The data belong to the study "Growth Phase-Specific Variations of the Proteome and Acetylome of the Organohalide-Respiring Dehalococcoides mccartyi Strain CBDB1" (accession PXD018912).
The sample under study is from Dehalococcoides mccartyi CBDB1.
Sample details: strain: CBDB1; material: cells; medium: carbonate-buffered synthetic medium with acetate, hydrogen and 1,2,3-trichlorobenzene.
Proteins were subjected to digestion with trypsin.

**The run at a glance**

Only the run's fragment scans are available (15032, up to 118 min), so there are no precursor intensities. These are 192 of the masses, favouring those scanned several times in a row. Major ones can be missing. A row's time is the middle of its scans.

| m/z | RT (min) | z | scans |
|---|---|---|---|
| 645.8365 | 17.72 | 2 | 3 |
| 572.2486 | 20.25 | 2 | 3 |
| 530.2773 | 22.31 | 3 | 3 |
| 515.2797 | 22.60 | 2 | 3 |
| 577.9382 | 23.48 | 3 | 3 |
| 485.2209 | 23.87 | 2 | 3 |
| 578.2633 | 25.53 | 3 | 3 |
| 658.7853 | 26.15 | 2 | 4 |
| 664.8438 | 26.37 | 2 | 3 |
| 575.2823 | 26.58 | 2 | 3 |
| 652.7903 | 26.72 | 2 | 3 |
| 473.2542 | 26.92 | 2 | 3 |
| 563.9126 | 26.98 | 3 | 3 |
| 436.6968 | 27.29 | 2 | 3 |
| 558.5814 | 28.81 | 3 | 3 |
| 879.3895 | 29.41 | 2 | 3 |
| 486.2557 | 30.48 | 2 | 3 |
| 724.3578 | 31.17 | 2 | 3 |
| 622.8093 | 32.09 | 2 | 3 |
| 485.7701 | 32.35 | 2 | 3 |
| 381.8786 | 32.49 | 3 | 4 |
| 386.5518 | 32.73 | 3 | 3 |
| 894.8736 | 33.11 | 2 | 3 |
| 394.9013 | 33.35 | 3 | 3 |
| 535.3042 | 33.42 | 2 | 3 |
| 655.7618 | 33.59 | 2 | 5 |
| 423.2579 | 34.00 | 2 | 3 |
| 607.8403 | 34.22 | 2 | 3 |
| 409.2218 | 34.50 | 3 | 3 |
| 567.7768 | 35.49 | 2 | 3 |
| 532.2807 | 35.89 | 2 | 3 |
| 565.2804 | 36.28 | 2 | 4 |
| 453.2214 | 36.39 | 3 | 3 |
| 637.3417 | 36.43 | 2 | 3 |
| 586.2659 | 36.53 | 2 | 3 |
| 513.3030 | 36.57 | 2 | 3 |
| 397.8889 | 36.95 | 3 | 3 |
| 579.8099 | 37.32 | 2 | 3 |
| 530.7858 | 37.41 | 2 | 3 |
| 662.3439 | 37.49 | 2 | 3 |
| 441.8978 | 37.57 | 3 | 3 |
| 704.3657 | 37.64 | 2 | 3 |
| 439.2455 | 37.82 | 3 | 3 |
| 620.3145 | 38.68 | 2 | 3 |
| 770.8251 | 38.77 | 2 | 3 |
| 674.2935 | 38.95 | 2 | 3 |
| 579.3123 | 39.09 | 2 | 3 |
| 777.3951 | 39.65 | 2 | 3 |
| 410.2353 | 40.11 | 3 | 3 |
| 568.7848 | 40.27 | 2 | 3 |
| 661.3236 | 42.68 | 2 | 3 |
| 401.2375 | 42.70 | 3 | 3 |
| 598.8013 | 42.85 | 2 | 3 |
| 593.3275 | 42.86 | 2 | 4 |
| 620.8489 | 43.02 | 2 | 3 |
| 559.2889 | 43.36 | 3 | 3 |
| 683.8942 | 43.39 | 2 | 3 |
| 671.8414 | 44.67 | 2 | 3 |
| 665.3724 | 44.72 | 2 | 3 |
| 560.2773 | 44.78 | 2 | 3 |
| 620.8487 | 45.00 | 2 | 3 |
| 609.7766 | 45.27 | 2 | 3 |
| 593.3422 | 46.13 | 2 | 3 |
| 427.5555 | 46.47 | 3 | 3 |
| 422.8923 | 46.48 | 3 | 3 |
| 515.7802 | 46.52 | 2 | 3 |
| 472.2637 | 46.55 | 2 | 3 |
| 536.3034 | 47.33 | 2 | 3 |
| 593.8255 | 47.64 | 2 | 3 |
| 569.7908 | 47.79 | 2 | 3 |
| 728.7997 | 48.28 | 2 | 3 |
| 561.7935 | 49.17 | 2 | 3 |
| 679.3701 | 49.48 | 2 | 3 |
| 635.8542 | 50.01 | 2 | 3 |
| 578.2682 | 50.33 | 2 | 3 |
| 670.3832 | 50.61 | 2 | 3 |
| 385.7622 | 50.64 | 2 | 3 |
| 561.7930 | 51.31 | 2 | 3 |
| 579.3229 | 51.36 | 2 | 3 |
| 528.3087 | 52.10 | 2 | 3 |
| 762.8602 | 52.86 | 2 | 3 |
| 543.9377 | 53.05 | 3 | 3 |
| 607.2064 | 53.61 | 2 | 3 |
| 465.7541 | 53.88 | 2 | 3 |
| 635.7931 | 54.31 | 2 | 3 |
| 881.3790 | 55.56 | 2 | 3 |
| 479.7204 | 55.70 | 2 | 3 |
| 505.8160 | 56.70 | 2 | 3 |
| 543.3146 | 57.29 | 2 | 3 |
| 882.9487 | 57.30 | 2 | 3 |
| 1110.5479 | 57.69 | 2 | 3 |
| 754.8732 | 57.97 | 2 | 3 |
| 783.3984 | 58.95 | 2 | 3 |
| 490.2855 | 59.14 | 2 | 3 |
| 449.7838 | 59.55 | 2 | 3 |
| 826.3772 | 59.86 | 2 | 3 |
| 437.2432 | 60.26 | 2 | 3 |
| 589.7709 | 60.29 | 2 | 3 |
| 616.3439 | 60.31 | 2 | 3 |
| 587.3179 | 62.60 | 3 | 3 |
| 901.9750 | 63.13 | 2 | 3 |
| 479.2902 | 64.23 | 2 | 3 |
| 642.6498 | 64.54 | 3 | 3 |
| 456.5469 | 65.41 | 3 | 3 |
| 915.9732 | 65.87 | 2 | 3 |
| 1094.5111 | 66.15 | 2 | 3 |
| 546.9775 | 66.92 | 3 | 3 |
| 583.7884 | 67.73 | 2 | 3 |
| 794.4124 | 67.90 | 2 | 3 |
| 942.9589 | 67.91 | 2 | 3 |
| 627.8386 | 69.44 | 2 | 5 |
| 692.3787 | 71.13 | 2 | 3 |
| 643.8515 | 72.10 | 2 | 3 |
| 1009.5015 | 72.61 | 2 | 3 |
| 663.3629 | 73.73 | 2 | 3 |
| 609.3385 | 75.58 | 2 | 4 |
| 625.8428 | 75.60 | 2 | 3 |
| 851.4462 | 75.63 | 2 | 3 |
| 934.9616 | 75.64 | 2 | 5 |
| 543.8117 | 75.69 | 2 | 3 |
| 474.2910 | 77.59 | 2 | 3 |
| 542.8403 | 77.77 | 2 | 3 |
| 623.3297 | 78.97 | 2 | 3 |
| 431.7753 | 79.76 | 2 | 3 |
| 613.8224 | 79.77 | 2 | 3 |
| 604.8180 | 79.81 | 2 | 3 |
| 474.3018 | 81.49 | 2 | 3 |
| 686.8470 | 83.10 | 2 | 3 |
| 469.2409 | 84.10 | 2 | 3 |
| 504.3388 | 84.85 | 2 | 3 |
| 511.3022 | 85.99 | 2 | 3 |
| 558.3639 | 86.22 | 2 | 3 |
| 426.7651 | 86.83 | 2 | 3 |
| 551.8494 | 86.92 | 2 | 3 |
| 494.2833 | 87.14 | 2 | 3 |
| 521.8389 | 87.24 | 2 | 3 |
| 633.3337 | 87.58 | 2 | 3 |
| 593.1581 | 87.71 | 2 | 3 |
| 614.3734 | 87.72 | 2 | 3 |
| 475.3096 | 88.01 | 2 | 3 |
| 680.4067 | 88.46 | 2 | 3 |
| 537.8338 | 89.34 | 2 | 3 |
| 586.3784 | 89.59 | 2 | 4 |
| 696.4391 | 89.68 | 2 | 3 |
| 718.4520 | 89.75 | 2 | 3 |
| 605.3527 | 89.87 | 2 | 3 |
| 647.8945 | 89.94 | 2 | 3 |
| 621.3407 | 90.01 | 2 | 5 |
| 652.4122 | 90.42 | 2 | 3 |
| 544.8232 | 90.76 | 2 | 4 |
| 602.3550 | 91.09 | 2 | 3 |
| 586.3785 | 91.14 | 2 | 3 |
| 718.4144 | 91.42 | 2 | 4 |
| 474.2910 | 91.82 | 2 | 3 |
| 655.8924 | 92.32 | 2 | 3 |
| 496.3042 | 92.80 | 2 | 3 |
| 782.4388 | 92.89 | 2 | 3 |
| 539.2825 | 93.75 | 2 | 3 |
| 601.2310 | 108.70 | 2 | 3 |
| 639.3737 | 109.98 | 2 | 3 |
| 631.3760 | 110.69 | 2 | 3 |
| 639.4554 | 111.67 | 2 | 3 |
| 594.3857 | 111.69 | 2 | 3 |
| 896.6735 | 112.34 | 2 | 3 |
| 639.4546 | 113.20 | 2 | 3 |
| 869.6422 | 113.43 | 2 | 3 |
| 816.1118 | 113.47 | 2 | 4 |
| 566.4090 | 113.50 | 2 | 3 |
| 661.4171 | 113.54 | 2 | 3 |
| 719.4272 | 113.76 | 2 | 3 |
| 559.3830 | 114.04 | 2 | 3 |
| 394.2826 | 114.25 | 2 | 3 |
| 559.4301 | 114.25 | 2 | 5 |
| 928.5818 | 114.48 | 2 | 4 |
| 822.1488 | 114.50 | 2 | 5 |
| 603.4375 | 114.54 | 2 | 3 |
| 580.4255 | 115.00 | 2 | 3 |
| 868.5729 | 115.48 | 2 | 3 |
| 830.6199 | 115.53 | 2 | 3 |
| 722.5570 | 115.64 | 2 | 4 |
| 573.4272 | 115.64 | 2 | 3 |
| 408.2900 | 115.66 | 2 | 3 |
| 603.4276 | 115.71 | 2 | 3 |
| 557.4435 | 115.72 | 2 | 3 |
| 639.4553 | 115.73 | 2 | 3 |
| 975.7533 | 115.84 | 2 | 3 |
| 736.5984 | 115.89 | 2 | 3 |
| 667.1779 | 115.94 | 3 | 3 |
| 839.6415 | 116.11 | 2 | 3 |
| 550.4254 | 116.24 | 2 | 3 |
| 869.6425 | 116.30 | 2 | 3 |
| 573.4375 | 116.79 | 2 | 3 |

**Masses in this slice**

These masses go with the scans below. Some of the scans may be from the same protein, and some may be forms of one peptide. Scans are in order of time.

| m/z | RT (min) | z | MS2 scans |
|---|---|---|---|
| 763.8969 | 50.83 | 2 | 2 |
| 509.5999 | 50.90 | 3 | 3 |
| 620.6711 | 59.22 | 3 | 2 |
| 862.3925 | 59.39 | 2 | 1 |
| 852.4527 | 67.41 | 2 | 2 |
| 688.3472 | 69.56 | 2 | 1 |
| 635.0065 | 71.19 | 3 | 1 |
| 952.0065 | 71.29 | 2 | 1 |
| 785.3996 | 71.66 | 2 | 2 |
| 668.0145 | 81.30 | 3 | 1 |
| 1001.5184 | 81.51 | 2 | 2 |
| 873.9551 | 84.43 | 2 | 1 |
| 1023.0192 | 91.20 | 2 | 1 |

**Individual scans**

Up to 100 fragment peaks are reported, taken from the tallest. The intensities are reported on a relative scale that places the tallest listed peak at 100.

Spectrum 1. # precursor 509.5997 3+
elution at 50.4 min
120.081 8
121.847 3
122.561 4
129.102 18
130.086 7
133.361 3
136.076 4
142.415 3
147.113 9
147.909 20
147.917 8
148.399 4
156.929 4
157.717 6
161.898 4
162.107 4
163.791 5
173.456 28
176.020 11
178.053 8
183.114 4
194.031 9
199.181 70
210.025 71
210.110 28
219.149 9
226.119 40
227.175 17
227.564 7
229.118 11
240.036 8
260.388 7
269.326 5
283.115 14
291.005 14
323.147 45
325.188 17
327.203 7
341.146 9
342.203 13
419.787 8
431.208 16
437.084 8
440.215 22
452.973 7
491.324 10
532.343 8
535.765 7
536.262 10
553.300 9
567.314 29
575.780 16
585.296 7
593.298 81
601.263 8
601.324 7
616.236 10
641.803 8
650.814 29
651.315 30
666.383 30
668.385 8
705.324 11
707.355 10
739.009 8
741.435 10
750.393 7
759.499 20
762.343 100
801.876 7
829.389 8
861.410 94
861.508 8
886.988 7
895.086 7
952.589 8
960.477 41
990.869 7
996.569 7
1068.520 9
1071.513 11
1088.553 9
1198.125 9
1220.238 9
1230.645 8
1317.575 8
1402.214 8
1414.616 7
Rank 1: ILDPQVVGEEHYK (0.99)
Protein: ATP synthase subunit beta (atpD, Q3ZZT7)
Annotated peaks: y(6) at 762.343, y(7) at 861.410, y(10)²⁺ at 593.298, a(2) at 199.181, y(8) at 960.477, int. PQ at 226.119, b(6) at 666.383, y(11)²⁺ 13C at 651.315, b(5) at 567.314, y(11)²⁺ at 650.814, int. DPQV at 440.215, y(1)-H2O at 129.102, int. PQV at 325.188, b(2) at 227.175, y(7)²⁺ at 431.208, b(3) at 342.203, y(5) at 705.324, int. LD at 229.118, y(9)-NH3 at 1071.513, y(12)²⁺ at 707.355, y(9)-NH3²⁺ at 536.262, y(1) at 147.113, int. DPQ at 341.146, y(11)-H2O²⁺ at 641.803, y(1)-NH3 at 130.086, int. QVV at 327.203, y(9)-H2O²⁺ at 535.765, imm Y at 136.076

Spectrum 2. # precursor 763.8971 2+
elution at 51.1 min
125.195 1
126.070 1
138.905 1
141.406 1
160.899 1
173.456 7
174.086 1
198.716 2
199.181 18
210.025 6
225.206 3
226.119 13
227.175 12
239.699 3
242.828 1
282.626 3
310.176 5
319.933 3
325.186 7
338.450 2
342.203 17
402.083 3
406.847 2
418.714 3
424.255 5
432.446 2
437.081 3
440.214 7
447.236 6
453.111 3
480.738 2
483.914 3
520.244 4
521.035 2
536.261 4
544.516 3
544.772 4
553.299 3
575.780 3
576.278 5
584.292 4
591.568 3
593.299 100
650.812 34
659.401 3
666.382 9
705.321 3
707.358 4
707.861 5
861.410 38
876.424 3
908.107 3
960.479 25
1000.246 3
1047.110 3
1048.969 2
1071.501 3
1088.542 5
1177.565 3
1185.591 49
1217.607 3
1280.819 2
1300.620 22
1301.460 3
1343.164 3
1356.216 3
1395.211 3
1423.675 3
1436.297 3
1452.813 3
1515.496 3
The same neutral mass as scan 1, in a different charge state. The peaks in common include that scan's b(3), b(6), y(5), y(7), y(8), y(10)²⁺, y(11)²⁺ and y(12)²⁺.
Rank 1: ILDPQVVGEEHYK (0.99)
Protein: ATP synthase subunit beta (atpD, Q3ZZT7)
Annotated peaks: y(10)²⁺ at 593.299, y(10) at 1185.591, y(7) at 861.410, y(11)²⁺ at 650.812, y(8) at 960.479, y(11) at 1300.620, a(2) at 199.181, b(3) at 342.203, int. PQ at 226.119, b(2) at 227.175, b(6) at 666.382, int. DPQV at 440.214, int. PQV at 325.186, y(3) at 447.236, y(9) at 1088.542, y(12)²⁺ 13C at 707.861, y(4) at 576.278, y(2) at 310.176, int. PQVV at 424.255, y(9)²⁺ at 544.772, y(9)-NH3²⁺ at 536.261, y(10)-H2O²⁺ at 584.292, y(12)²⁺ at 707.358, y(9)-NH3 at 1071.501, b(11) at 1217.607, y(5) at 705.321, y(8)²⁺ at 480.738

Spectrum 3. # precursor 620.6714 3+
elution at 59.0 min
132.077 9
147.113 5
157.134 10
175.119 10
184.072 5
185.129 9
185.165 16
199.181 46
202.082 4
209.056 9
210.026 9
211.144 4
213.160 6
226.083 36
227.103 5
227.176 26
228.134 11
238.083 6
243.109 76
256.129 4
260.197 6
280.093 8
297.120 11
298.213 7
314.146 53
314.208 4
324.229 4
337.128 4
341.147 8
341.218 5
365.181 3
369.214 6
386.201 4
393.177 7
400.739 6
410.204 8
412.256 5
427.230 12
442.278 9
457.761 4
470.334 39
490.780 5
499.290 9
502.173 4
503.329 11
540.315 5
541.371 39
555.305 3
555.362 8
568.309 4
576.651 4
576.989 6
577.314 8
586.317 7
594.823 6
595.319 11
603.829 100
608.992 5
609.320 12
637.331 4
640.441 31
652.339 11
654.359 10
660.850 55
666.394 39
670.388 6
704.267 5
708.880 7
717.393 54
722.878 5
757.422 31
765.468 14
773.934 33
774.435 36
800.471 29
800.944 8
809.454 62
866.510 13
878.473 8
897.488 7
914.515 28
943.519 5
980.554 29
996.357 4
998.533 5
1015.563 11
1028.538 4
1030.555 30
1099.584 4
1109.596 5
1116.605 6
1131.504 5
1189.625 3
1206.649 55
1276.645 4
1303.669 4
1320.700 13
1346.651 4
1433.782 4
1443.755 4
Rank 1: NQAILNPENTVYSIKR (0.99)
Protein: Chaperone protein DnaK (dnaK, Q3ZYV1)
Annotated peaks: y(10)²⁺ at 603.829, b(2) at 243.109, y(14)²⁺ at 809.454, y(11)²⁺ at 660.850, y(10) at 1206.649, y(12)²⁺ at 717.393, b(3) at 314.146, int. IL-CO at 199.181, y(5) at 666.394, y(13)²⁺ 13C at 774.435, b(2)-NH3 at 226.083, y(13)²⁺ at 773.934, y(8) at 980.554, int. IL at 227.176, y(6) at 765.468, y(11) at 1320.700, y(7) at 866.510, b(4) at 427.230, y(11)-NH3²⁺ at 652.339, b(3)-NH3 at 297.120, y(10)-NH3²⁺ at 595.319, int. LN at 228.134, y(4) at 503.329, y(1) at 175.119, int. AI-CO at 157.134, b(6) at 654.359, int. AI at 185.129, int. NPE at 341.147, y(14)-NH3²⁺ at 800.944, b(4)-NH3 at 410.204, int. AIL at 298.213, y(12)-NH3²⁺ at 708.880, y(10)-H2O²⁺ at 594.823, b(5) at 540.315, int. AILN at 412.256, int. ILN at 341.218, y(9) at 1109.596, y(8)²⁺ at 490.780, int. PE at 227.103, y(12) at 1433.782, b(6)-NH3 at 637.331, y(11)-NH3 at 1303.669, y(9)²⁺ at 555.305, y(10)-NH3 at 1189.625

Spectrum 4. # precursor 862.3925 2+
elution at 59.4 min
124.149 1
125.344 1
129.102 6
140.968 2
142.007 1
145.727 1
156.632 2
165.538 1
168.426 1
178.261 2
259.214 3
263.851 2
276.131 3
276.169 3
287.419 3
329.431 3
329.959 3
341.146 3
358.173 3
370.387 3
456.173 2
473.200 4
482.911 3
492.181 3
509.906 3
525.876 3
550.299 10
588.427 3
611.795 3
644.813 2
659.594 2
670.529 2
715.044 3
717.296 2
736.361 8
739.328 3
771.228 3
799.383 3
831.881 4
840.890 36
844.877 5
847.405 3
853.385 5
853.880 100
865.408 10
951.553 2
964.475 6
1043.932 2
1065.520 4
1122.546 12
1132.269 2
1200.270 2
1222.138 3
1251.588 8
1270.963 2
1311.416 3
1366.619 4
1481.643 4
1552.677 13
Rank 1: KNDDEGTVEGEFREV (0.99)
Protein: a variant or close relative of Chaperone protein DnaK (dnaK, Q3ZYV1)
Annotated peaks: prec-NH3²⁺ at 853.880, y(10) at 1122.546, y(7) at 865.408, y(4) at 550.299, y(6) at 736.361, y(11) at 1251.588, y(8) at 964.475, prec-H2O²⁺ at 853.385, b(4) at 473.200, y(9) at 1065.520, y(12) at 1366.619, y(13) at 1481.643, b(3)-NH3 at 341.146, b(13)²⁺ at 739.328, b(3) at 358.173, y(7)-H2O at 847.405, b(4)-NH3 at 456.173

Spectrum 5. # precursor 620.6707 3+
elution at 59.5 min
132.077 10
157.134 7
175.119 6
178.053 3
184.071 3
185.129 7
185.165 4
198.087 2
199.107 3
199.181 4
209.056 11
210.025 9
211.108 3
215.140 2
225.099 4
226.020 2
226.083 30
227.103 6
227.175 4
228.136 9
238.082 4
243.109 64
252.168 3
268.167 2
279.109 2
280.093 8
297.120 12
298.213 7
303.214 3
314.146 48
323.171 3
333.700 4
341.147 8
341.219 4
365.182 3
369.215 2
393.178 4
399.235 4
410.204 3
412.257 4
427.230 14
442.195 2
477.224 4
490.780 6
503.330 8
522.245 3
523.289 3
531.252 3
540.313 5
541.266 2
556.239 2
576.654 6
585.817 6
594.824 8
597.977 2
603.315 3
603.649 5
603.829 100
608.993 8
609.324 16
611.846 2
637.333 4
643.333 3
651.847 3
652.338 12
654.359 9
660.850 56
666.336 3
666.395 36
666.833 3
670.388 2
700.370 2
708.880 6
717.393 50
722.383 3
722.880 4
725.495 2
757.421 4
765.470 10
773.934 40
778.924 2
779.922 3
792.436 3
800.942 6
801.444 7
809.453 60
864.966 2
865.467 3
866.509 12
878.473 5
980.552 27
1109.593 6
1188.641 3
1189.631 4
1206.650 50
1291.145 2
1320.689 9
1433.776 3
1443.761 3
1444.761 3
Same precursor as scan 3. Shared peaks include scan 3's y(10), y(10)²⁺, y(11), y(11)²⁺, y(12), y(12)²⁺, y(13)²⁺ and y(14)²⁺.
Rank 1: NQAILNPENTVYSIKR (0.99)
Protein: Chaperone protein DnaK (dnaK, Q3ZYV1)
Annotated peaks: y(10)²⁺ at 603.829, b(2) at 243.109, y(14)²⁺ at 809.453, y(11)²⁺ at 660.850, y(12)²⁺ at 717.393, y(10) at 1206.650, b(3) at 314.146, y(13)²⁺ at 773.934, y(5) at 666.395, b(2)-NH3 at 226.083, y(8) at 980.552, b(4) at 427.230, y(11)-NH3²⁺ at 652.338, b(3)-NH3 at 297.120, y(7) at 866.509, y(6) at 765.470, int. LN at 228.136, b(6) at 654.359, y(11) at 1320.689, y(4) at 503.330, int. NPE at 341.147, y(10)-H2O²⁺ at 594.824, y(14)-NH3²⁺ 13C at 801.444, int. AI at 185.129, int. AI-CO at 157.134, int. AIL at 298.213, y(1) at 175.119, y(14)-NH3²⁺ at 800.942, int. PE at 227.103, y(12)-NH3²⁺ at 708.880, y(8)²⁺ at 490.780, y(9) at 1109.593, b(5) at 540.313, int. AILN at 412.257, y(10)-NH3 at 1189.631, int. ILN at 341.219, b(6)-NH3 at 637.333, y(5)²⁺ at 333.700, int. IL-CO at 199.181, b(2)-H2O at 225.099, int. IL at 227.175, a(4) at 399.235, y(2) at 303.214, y(11)-H2O²⁺ at 651.847, y(15)-NH3²⁺ 13C at 865.467, y(10)-H2O at 1188.641, y(12) at 1433.776, int. PE-CO at 199.107, b(4)-NH3 at 410.204, y(4)²⁺ at 252.168, b(5)-NH3 at 523.289, y(15)-NH3²⁺ at 864.966, int. PENTV at 541.266, int. PENT at 442.195

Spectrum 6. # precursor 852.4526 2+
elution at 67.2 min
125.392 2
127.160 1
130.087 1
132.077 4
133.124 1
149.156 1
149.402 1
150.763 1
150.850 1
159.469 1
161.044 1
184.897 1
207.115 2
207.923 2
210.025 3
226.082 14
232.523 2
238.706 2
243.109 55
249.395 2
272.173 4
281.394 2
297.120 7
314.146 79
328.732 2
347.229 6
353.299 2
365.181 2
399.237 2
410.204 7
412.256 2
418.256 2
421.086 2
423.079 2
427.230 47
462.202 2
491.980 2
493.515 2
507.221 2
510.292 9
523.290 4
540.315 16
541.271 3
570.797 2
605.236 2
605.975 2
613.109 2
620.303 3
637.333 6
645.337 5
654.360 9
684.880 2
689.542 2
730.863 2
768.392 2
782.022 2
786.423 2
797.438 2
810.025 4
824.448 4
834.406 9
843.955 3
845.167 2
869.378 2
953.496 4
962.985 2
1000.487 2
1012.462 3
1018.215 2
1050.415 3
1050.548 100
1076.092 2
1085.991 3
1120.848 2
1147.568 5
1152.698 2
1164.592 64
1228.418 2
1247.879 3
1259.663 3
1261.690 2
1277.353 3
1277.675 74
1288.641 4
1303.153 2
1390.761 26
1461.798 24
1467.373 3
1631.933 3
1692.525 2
Compared with scan 5, this peptide measures about 156.10 Da lighter. The peaks in common include that scan's b(2), b(3), b(4), b(5) and b(6). Shifted by that mass: that scan's y(4) to 347.229 (y(3) here), y(5) to 510.292 (y(4) here), y(8) to 824.448 (y(7) here), y(9) to 953.496 (y(8) here), y(10) to 1050.548 (y(9) here).
Rank 1: NQAILNPENTVYSIK (0.99)
Protein: Chaperone protein DnaK (dnaK, Q3ZYV1)
Annotated peaks: y(9) at 1050.548, b(3) at 314.146, y(11) at 1277.675, y(10) at 1164.592, b(2) at 243.109, b(4) at 427.230, y(12) at 1390.761, y(13) at 1461.798, b(5) at 540.315, b(2)-NH3 at 226.082, y(4) at 510.292, b(6) at 654.360, b(3)-NH3 at 297.120, b(4)-NH3 at 410.204, y(3) at 347.229, b(6)-NH3 at 637.333, y(10)-NH3 at 1147.568, y(8) at 953.496, b(5)-NH3 at 523.290, y(7) at 824.448, y(11)-H2O at 1259.663, a(4) at 399.237, int. AILN at 412.256, y(14)-H2O²⁺ at 786.423, y(1)-NH3 at 130.087

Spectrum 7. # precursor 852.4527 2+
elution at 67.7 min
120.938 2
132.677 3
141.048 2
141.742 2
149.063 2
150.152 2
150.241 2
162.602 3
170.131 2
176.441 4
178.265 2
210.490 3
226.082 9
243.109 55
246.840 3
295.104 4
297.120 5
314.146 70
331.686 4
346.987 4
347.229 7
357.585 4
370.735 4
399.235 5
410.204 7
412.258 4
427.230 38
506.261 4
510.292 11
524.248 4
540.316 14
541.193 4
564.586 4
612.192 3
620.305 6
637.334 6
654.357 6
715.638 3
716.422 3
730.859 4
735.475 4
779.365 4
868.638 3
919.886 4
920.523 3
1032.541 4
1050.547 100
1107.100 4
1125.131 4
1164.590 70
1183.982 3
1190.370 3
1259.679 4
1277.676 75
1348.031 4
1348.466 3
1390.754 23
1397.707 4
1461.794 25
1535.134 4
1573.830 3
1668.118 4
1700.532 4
The same precursor as scan 6. The peaks in common include that scan's b(6), y(3), y(4), y(9), y(10), y(11), y(12) and y(13).
Rank 1: NQAILNPENTVYSIK (0.99)
Protein: Chaperone protein DnaK (dnaK, Q3ZYV1)
Annotated peaks: y(9) at 1050.547, y(11) at 1277.676, y(10) at 1164.590, b(3) at 314.146, b(2) at 243.109, b(4) at 427.230, y(13) at 1461.794, y(12) at 1390.754, b(5) at 540.316, y(4) at 510.292, b(2)-NH3 at 226.082, y(3) at 347.229, b(4)-NH3 at 410.204, b(6) at 654.357, b(6)-NH3 at 637.334, b(3)-NH3 at 297.120, a(4) at 399.235, int. AILN at 412.258, y(9)-H2O at 1032.541

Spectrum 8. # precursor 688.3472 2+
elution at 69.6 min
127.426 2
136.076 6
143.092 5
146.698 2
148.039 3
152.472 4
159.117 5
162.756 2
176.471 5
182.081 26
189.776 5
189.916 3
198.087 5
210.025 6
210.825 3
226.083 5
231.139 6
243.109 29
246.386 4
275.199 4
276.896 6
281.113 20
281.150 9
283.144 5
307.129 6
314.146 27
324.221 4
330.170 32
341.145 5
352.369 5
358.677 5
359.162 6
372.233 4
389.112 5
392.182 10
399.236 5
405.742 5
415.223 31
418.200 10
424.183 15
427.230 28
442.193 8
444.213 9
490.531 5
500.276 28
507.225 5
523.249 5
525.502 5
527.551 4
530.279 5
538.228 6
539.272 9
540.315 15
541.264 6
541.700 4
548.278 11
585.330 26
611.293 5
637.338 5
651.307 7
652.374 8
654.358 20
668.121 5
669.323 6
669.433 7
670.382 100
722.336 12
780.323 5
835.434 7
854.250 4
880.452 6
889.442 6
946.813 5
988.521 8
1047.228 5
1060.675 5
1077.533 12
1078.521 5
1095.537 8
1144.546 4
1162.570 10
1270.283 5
Against scan 6, this peptide measures about 328.21 Da lighter. Shared peaks include that scan's b(2), b(3), b(4), b(5) and b(6). Moved by the same mass: scan 6's y(4) to 182.081 (y(1) here), y(9) to 722.336 (y(6) here).
Rank 1: NQAILNPENTVY (0.99)
Protein: Chaperone protein DnaK (dnaK, Q3ZYV1)
Annotated peaks: b(2) at 243.109, b(4) at 427.230, b(3) at 314.146, y(1) at 182.081, b(6) at 654.358, b(5) at 540.315, b(10)-H2O at 1077.533, y(6) at 722.336, int. ENTV at 444.213, y(2) at 281.150, b(10) at 1095.537, int. PENT at 442.193, int. PENTV at 541.264, b(8) at 880.452, imm Y at 136.076, b(2)-NH3 at 226.083, b(10)-NH3 at 1078.521, a(4) at 399.236, int. NPE at 341.145

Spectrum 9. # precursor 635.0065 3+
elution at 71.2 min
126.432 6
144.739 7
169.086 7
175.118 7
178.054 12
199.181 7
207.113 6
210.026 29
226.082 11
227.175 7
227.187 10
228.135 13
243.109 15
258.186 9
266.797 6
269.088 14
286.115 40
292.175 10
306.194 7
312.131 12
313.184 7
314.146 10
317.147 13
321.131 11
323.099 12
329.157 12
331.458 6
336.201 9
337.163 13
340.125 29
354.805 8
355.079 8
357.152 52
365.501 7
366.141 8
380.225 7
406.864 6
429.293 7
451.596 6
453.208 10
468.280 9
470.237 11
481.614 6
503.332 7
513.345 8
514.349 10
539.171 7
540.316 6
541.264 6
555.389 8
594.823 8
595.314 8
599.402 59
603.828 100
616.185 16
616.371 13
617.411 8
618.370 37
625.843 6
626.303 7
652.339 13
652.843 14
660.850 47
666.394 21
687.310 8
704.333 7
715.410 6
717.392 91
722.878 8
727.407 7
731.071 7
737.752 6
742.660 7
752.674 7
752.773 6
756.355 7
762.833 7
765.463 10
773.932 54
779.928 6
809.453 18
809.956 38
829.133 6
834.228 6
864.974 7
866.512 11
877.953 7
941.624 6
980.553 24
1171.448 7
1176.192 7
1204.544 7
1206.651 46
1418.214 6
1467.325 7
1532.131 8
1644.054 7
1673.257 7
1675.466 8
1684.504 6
Rank 1: (carb)-NQAILNPENTVYSIKR (0.35) / other (0.65)
Protein: Chaperone protein DnaK (dnaK, Q3ZYV1), if the peptide is right
Annotated peaks: y(10)²⁺ at 603.828, y(12)²⁺ at 717.392, y(13)²⁺ at 773.932, b(3) at 357.152, y(11)²⁺ at 660.850, y(10) at 1206.651, b(2) at 286.115, b(3)-NH3 at 340.125, y(8) at 980.553, y(5) at 666.394, y(14)²⁺ at 809.453, y(11)-NH3²⁺ 13C at 652.843, b(2)-NH3 at 269.088, int. LN at 228.135, y(11)-NH3²⁺ at 652.339, a(3) at 329.157, b(4) at 470.237, y(7) at 866.512, b(4)-NH3 at 453.208, y(6) at 765.463, y(10)-NH3²⁺ at 595.314, y(10)-H2O²⁺ at 594.823, int. IL at 227.175, y(1) at 175.118, y(15)-NH3²⁺ at 864.974, y(4) at 503.332, int. IL-CO at 199.181, int. PENTV at 541.264

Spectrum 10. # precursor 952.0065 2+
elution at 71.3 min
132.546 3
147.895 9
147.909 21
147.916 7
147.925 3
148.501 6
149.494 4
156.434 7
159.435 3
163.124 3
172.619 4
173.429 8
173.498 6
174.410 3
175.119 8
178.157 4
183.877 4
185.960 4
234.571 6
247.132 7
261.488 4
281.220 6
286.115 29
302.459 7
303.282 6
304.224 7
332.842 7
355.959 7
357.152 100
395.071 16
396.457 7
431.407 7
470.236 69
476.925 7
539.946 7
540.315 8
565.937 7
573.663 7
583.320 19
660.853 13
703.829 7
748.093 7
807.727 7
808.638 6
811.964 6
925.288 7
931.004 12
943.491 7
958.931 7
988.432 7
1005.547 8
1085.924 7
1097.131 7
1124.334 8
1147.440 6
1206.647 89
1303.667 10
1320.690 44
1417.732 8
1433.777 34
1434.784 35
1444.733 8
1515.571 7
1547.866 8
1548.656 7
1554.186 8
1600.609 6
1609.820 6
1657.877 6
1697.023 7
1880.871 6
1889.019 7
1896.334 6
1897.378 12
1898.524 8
Rank 1: (carb)-NQAILNPENTVYSIKR (0.40) / other (0.60)
Protein: Chaperone protein DnaK (dnaK, Q3ZYV1), if the peptide is right
Annotated peaks: b(3) at 357.152, y(10) at 1206.647, b(4) at 470.236, y(11) at 1320.690, y(12) 13C at 1434.784, y(12) at 1433.777, b(2) at 286.115, b(5) at 583.320, y(11)²⁺ at 660.853, y(11)-NH3 at 1303.667, y(1) at 175.119, prec-NH3²⁺ at 943.491

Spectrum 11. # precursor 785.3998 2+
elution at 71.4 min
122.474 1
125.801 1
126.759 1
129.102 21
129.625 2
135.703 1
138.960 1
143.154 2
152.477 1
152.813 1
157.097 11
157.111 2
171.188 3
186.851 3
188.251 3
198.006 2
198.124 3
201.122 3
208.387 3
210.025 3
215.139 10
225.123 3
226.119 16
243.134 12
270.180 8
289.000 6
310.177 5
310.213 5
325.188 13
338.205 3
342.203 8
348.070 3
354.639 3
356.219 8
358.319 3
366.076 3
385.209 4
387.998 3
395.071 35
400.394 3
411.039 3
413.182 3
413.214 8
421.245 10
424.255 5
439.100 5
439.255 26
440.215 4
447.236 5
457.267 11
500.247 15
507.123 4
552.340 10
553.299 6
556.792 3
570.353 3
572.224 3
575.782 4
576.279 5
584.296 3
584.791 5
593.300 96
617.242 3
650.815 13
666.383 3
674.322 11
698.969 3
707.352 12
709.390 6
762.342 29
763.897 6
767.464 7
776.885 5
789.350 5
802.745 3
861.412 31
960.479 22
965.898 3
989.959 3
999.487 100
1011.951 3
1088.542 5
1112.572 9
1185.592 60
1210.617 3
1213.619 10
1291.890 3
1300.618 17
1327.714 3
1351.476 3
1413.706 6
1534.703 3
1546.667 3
Compared with scan 2, this peptide measures about 43.01 Da heavier. Shared peaks include that scan's y(7), y(8), y(9), y(10), y(10)²⁺, y(11), y(11)²⁺ and y(12)²⁺. Moved by the same mass: that scan's b(2) to 270.180, b(3) to 385.209, b(6) to 709.390.
Rank 1: (carb)-ILDPQVVGEEHYK (0.85) / other (0.15)
Protein: ATP synthase subunit beta (atpD, Q3ZZT7)
Annotated peaks: y(10)²⁺ at 593.300, y(10) at 1185.592, y(7) at 861.412, y(6) at 762.342, y(8) at 960.479, a(1) at 129.102, y(11) at 1300.618, int. PQ at 226.119, y(11)²⁺ at 650.815, int. PQV at 325.188, y(12)²⁺ at 707.352, b(1) at 157.097, b(2) at 270.180, b(6) at 709.390, y(12) at 1413.706, y(4) at 576.279, int. PQVV at 424.255, prec-NH3²⁺ at 776.885, y(2) at 310.177, y(10)-NH3²⁺ at 584.791, y(9) at 1088.542, y(3) at 447.236, b(3) at 385.209, int. DPQV at 440.215, y(10)-H2O²⁺ at 584.296, int. PQ-CO at 198.124

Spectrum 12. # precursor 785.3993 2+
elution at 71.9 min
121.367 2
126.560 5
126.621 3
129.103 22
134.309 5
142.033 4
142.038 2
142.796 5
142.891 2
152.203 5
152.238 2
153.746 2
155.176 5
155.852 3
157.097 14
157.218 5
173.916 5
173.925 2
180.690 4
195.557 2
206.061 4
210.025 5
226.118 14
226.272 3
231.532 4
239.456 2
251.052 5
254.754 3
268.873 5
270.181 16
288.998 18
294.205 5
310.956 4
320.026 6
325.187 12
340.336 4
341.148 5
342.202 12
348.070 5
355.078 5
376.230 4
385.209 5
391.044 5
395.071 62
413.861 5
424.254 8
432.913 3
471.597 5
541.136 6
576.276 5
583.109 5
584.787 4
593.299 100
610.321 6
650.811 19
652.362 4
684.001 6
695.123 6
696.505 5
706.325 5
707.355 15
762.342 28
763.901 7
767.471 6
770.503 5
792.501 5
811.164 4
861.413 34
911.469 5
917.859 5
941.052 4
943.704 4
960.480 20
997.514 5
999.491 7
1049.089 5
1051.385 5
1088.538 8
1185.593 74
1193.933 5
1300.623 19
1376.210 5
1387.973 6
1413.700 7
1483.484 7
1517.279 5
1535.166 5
Same precursor as scan 11. Shared peaks include scan 11's y(8), y(9), y(10), y(10)²⁺, y(11), y(11)²⁺, y(12) and y(12)²⁺.
Rank 1: (carb)-ILDPQVVGEEHYK (0.80) / other (0.20)
Protein: ATP synthase subunit beta (atpD, Q3ZZT7), if the peptide is right
Annotated peaks: y(10)²⁺ at 593.299, y(10) at 1185.593, y(7) at 861.413, y(6) at 762.342, a(1) at 129.103, y(8) at 960.480, y(11) at 1300.623, y(11)²⁺ at 650.811, b(2) at 270.181, y(12)²⁺ at 707.355, b(1) at 157.097, int. PQ at 226.118, int. PQV at 325.187, int. PQVV at 424.254, y(9) at 1088.538, y(12) at 1413.700, b(5) at 610.321, b(3) at 385.209, y(4) at 576.276, int. DPQ at 341.148, y(10)-NH3²⁺ at 584.787

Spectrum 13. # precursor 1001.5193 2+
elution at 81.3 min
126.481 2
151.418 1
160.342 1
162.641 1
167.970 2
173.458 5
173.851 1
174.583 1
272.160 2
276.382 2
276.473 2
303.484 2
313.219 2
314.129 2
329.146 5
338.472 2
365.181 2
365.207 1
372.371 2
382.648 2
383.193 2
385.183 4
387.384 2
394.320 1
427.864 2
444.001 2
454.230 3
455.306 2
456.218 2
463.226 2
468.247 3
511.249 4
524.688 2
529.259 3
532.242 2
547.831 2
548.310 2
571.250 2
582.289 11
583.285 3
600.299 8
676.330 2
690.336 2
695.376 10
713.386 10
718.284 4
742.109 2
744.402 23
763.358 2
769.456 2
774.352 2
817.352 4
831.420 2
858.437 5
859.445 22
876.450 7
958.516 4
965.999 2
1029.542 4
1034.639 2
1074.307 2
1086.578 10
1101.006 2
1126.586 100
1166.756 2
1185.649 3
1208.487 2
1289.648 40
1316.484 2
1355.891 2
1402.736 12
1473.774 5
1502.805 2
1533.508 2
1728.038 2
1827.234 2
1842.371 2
Rank 1: SLAEQALYPAVDPLASNSR (0.90)
Protein: ATP synthase subunit beta (atpD, Q3ZZT7)
Annotated peaks: y(11) at 1126.586, y(12) at 1289.648, y(7) at 744.402, y(13) at 1402.736, b(6)-H2O at 582.289, b(7) at 713.386, b(7)-H2O at 695.376, b(6) at 600.299, b(8) at 876.450, y(14) at 1473.774, b(8)-H2O at 858.437, int. AEQ at 329.146, y(10) at 1029.542, b(5)-H2O at 511.249, b(5) at 529.259, y(4) at 463.226, b(4)-H2O at 383.193, b(3) at 272.160

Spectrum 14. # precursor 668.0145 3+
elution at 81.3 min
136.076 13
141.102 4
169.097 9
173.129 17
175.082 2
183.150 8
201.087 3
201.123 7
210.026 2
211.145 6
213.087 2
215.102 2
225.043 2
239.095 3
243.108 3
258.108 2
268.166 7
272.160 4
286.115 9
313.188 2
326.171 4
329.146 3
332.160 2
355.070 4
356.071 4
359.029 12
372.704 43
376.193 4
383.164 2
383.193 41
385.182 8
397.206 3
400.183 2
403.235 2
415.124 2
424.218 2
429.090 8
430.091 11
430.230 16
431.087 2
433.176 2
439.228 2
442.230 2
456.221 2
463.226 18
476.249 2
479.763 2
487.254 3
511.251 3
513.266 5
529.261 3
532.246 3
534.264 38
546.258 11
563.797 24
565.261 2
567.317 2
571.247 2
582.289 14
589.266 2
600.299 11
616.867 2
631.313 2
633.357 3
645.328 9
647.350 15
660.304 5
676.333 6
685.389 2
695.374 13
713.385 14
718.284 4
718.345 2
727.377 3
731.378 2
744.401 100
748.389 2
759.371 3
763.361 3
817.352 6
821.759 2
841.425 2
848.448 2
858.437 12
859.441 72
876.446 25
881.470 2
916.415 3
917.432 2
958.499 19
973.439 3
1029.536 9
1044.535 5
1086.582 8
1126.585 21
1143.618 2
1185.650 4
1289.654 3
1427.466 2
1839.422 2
Same neutral mass as scan 13, in a different charge state and at about the same time. Shared peaks include that scan's b(6), b(7), b(8), y(4), y(7), y(10), y(11) and y(12).
Rank 1: SLAEQALYPAVDPLASNSR (0.99)
Protein: ATP synthase subunit beta (atpD, Q3ZZT7)
Annotated peaks: y(7) at 744.401, y(7)²⁺ at 372.704, b(4)-H2O at 383.193, y(5) at 534.264, b(8) at 876.446, y(11)²⁺ at 563.797, y(11) at 1126.585, y(9) at 958.499, y(4) at 463.226, a(2) at 173.129, y(6) at 647.350, b(6)-H2O at 582.289, b(7) at 713.385, b(7)-H2O at 695.374, imm Y at 136.076, b(8)-H2O at 858.437, b(6) at 600.299, y(10) at 1029.536, int. PA at 169.097, y(12)²⁺ at 645.328, int. PL-CO at 183.150, b(2) at 201.123, int. PAV at 268.166, int. PL at 211.145, b(10) at 1044.535, int. DPL at 326.171, b(3) at 272.160, int. PA-CO at 141.102, y(3) at 376.193, b(5)-H2O at 511.251, int. AE at 201.087, b(5) at 529.261, y(12) at 1289.654, int. AEQ at 329.146, y(7)-NH3 at 727.377, int. DPLA at 397.206, int. VD at 215.102, int. QAL at 313.188, int. AEQA at 400.183, a(7) at 685.389, int. YPA at 332.160, int. LAEQ at 442.230, int. QALY at 476.249, int. DP at 213.087, int. EQ at 258.108, a(8) at 848.448

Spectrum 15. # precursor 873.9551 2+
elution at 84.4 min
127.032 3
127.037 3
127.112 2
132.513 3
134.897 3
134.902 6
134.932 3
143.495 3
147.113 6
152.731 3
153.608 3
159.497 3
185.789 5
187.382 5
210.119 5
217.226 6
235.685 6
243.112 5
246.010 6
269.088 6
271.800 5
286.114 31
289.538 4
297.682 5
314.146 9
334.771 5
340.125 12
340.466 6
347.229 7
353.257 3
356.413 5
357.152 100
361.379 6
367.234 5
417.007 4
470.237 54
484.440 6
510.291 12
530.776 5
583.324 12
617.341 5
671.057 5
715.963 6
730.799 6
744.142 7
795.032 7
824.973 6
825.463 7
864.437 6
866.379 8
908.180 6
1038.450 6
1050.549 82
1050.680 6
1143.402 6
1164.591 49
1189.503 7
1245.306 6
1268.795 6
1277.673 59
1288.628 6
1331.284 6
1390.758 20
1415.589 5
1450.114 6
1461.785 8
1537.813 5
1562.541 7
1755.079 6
Compared with scan 7, this peptide measures about 43.00 Da heavier. Recurring here: that scan's y(3), y(4), y(9), y(10), y(11), y(12) and y(13). Moved by the same mass: scan 7's b(2) to 286.114, b(3) to 357.152, b(4) to 470.237, b(5) to 583.324.
Rank 1: (carb)-NQAILNPENTVYSIK (0.90)
Protein: Chaperone protein DnaK (dnaK, Q3ZYV1)
Annotated peaks: b(3) at 357.152, y(9) at 1050.549, y(11) at 1277.673, b(4) at 470.237, y(10) at 1164.591, b(2) at 286.114, y(12) at 1390.758, b(3)-NH3 at 340.125, y(4) at 510.291, b(5) at 583.324, y(13) at 1461.785, y(3) at 347.229, y(1) at 147.113, b(2)-NH3 at 269.088

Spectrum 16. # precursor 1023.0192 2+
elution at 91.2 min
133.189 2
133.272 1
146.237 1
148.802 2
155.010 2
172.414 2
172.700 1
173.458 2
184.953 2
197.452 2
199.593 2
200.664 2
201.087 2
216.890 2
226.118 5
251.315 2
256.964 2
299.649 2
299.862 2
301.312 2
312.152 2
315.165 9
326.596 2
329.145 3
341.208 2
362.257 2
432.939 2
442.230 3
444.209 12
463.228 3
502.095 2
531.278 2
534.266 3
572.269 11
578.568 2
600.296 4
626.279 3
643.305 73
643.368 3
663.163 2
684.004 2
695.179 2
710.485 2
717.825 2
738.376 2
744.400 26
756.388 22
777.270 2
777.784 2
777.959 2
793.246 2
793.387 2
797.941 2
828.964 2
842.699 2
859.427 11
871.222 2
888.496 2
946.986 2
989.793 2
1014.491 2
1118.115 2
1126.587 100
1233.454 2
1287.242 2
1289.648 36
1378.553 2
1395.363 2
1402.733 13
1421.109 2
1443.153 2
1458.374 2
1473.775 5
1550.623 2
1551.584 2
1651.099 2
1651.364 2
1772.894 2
Relative to scan 13, this peptide measures about 43.00 Da heavier. Recurring here: scan 13's y(4), y(7), y(11), y(12), y(13) and y(14). Moved by the same mass: scan 13's b(3) to 315.165, b(5) to 572.269, b(6) to 643.305, b(7) to 756.388.
Rank 1: (carb)-SLAEQALYPAVDPLASNSR (0.90)
Protein: ATP synthase subunit beta (atpD, Q3ZZT7)
Annotated peaks: y(11) at 1126.587, b(6) at 643.305, y(12) at 1289.648, y(7) at 744.400, b(7) at 756.388, y(13) at 1402.733, b(4) at 444.209, b(5) at 572.269, y(8) at 859.427, b(3) at 315.165, b(2)-H2O at 226.118, y(14) at 1473.775, int. LAEQ at 442.230, int. AEQ at 329.145, y(4) at 463.228, y(5) at 534.266, b(6)-NH3 at 626.279, b(7)-H2O at 738.376, int. AE at 201.087

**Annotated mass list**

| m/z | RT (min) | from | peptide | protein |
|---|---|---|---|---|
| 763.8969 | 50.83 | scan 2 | ILDPQVVGEEHYK | atpD |
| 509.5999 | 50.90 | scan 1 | ILDPQVVGEEHYK | atpD |
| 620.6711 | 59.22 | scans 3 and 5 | NQAILNPENTVYSIKR | dnaK |
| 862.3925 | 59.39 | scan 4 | KNDDEGTVEGEFREV | a variant or close relative of dnaK |
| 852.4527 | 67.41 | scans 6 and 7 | NQAILNPENTVYSIK | dnaK |
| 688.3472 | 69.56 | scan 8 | NQAILNPENTVY | dnaK |
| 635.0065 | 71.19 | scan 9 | (carb)-NQAILNPENTVYSIKR (only a guess) | dnaK, if the peptide is right |
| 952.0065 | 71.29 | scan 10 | (carb)-NQAILNPENTVYSIKR (only a guess) | dnaK, if the peptide is right |
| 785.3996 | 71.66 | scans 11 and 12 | (carb)-ILDPQVVGEEHYK | atpD |
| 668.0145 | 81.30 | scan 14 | SLAEQALYPAVDPLASNSR | atpD |
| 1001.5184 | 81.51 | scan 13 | SLAEQALYPAVDPLASNSR | atpD |
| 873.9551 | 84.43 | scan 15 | (carb)-NQAILNPENTVYSIK | dnaK |
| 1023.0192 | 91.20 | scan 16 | (carb)-SLAEQALYPAVDPLASNSR | atpD |

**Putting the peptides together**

- Scans 1, 2, 11, 13, 14 and 16: 2 peptides of ATP synthase subunit beta (atpD, Q3ZZT7). These scans cover residues 326-357 of its 464 residues. Scan 12 may belong here too.
- Scans 3, 4, 5, 6, 7, 8 and 15: 4 peptides of Chaperone protein DnaK (dnaK, Q3ZYV1) or of its close relatives. Scans 9 and 10 may belong here too.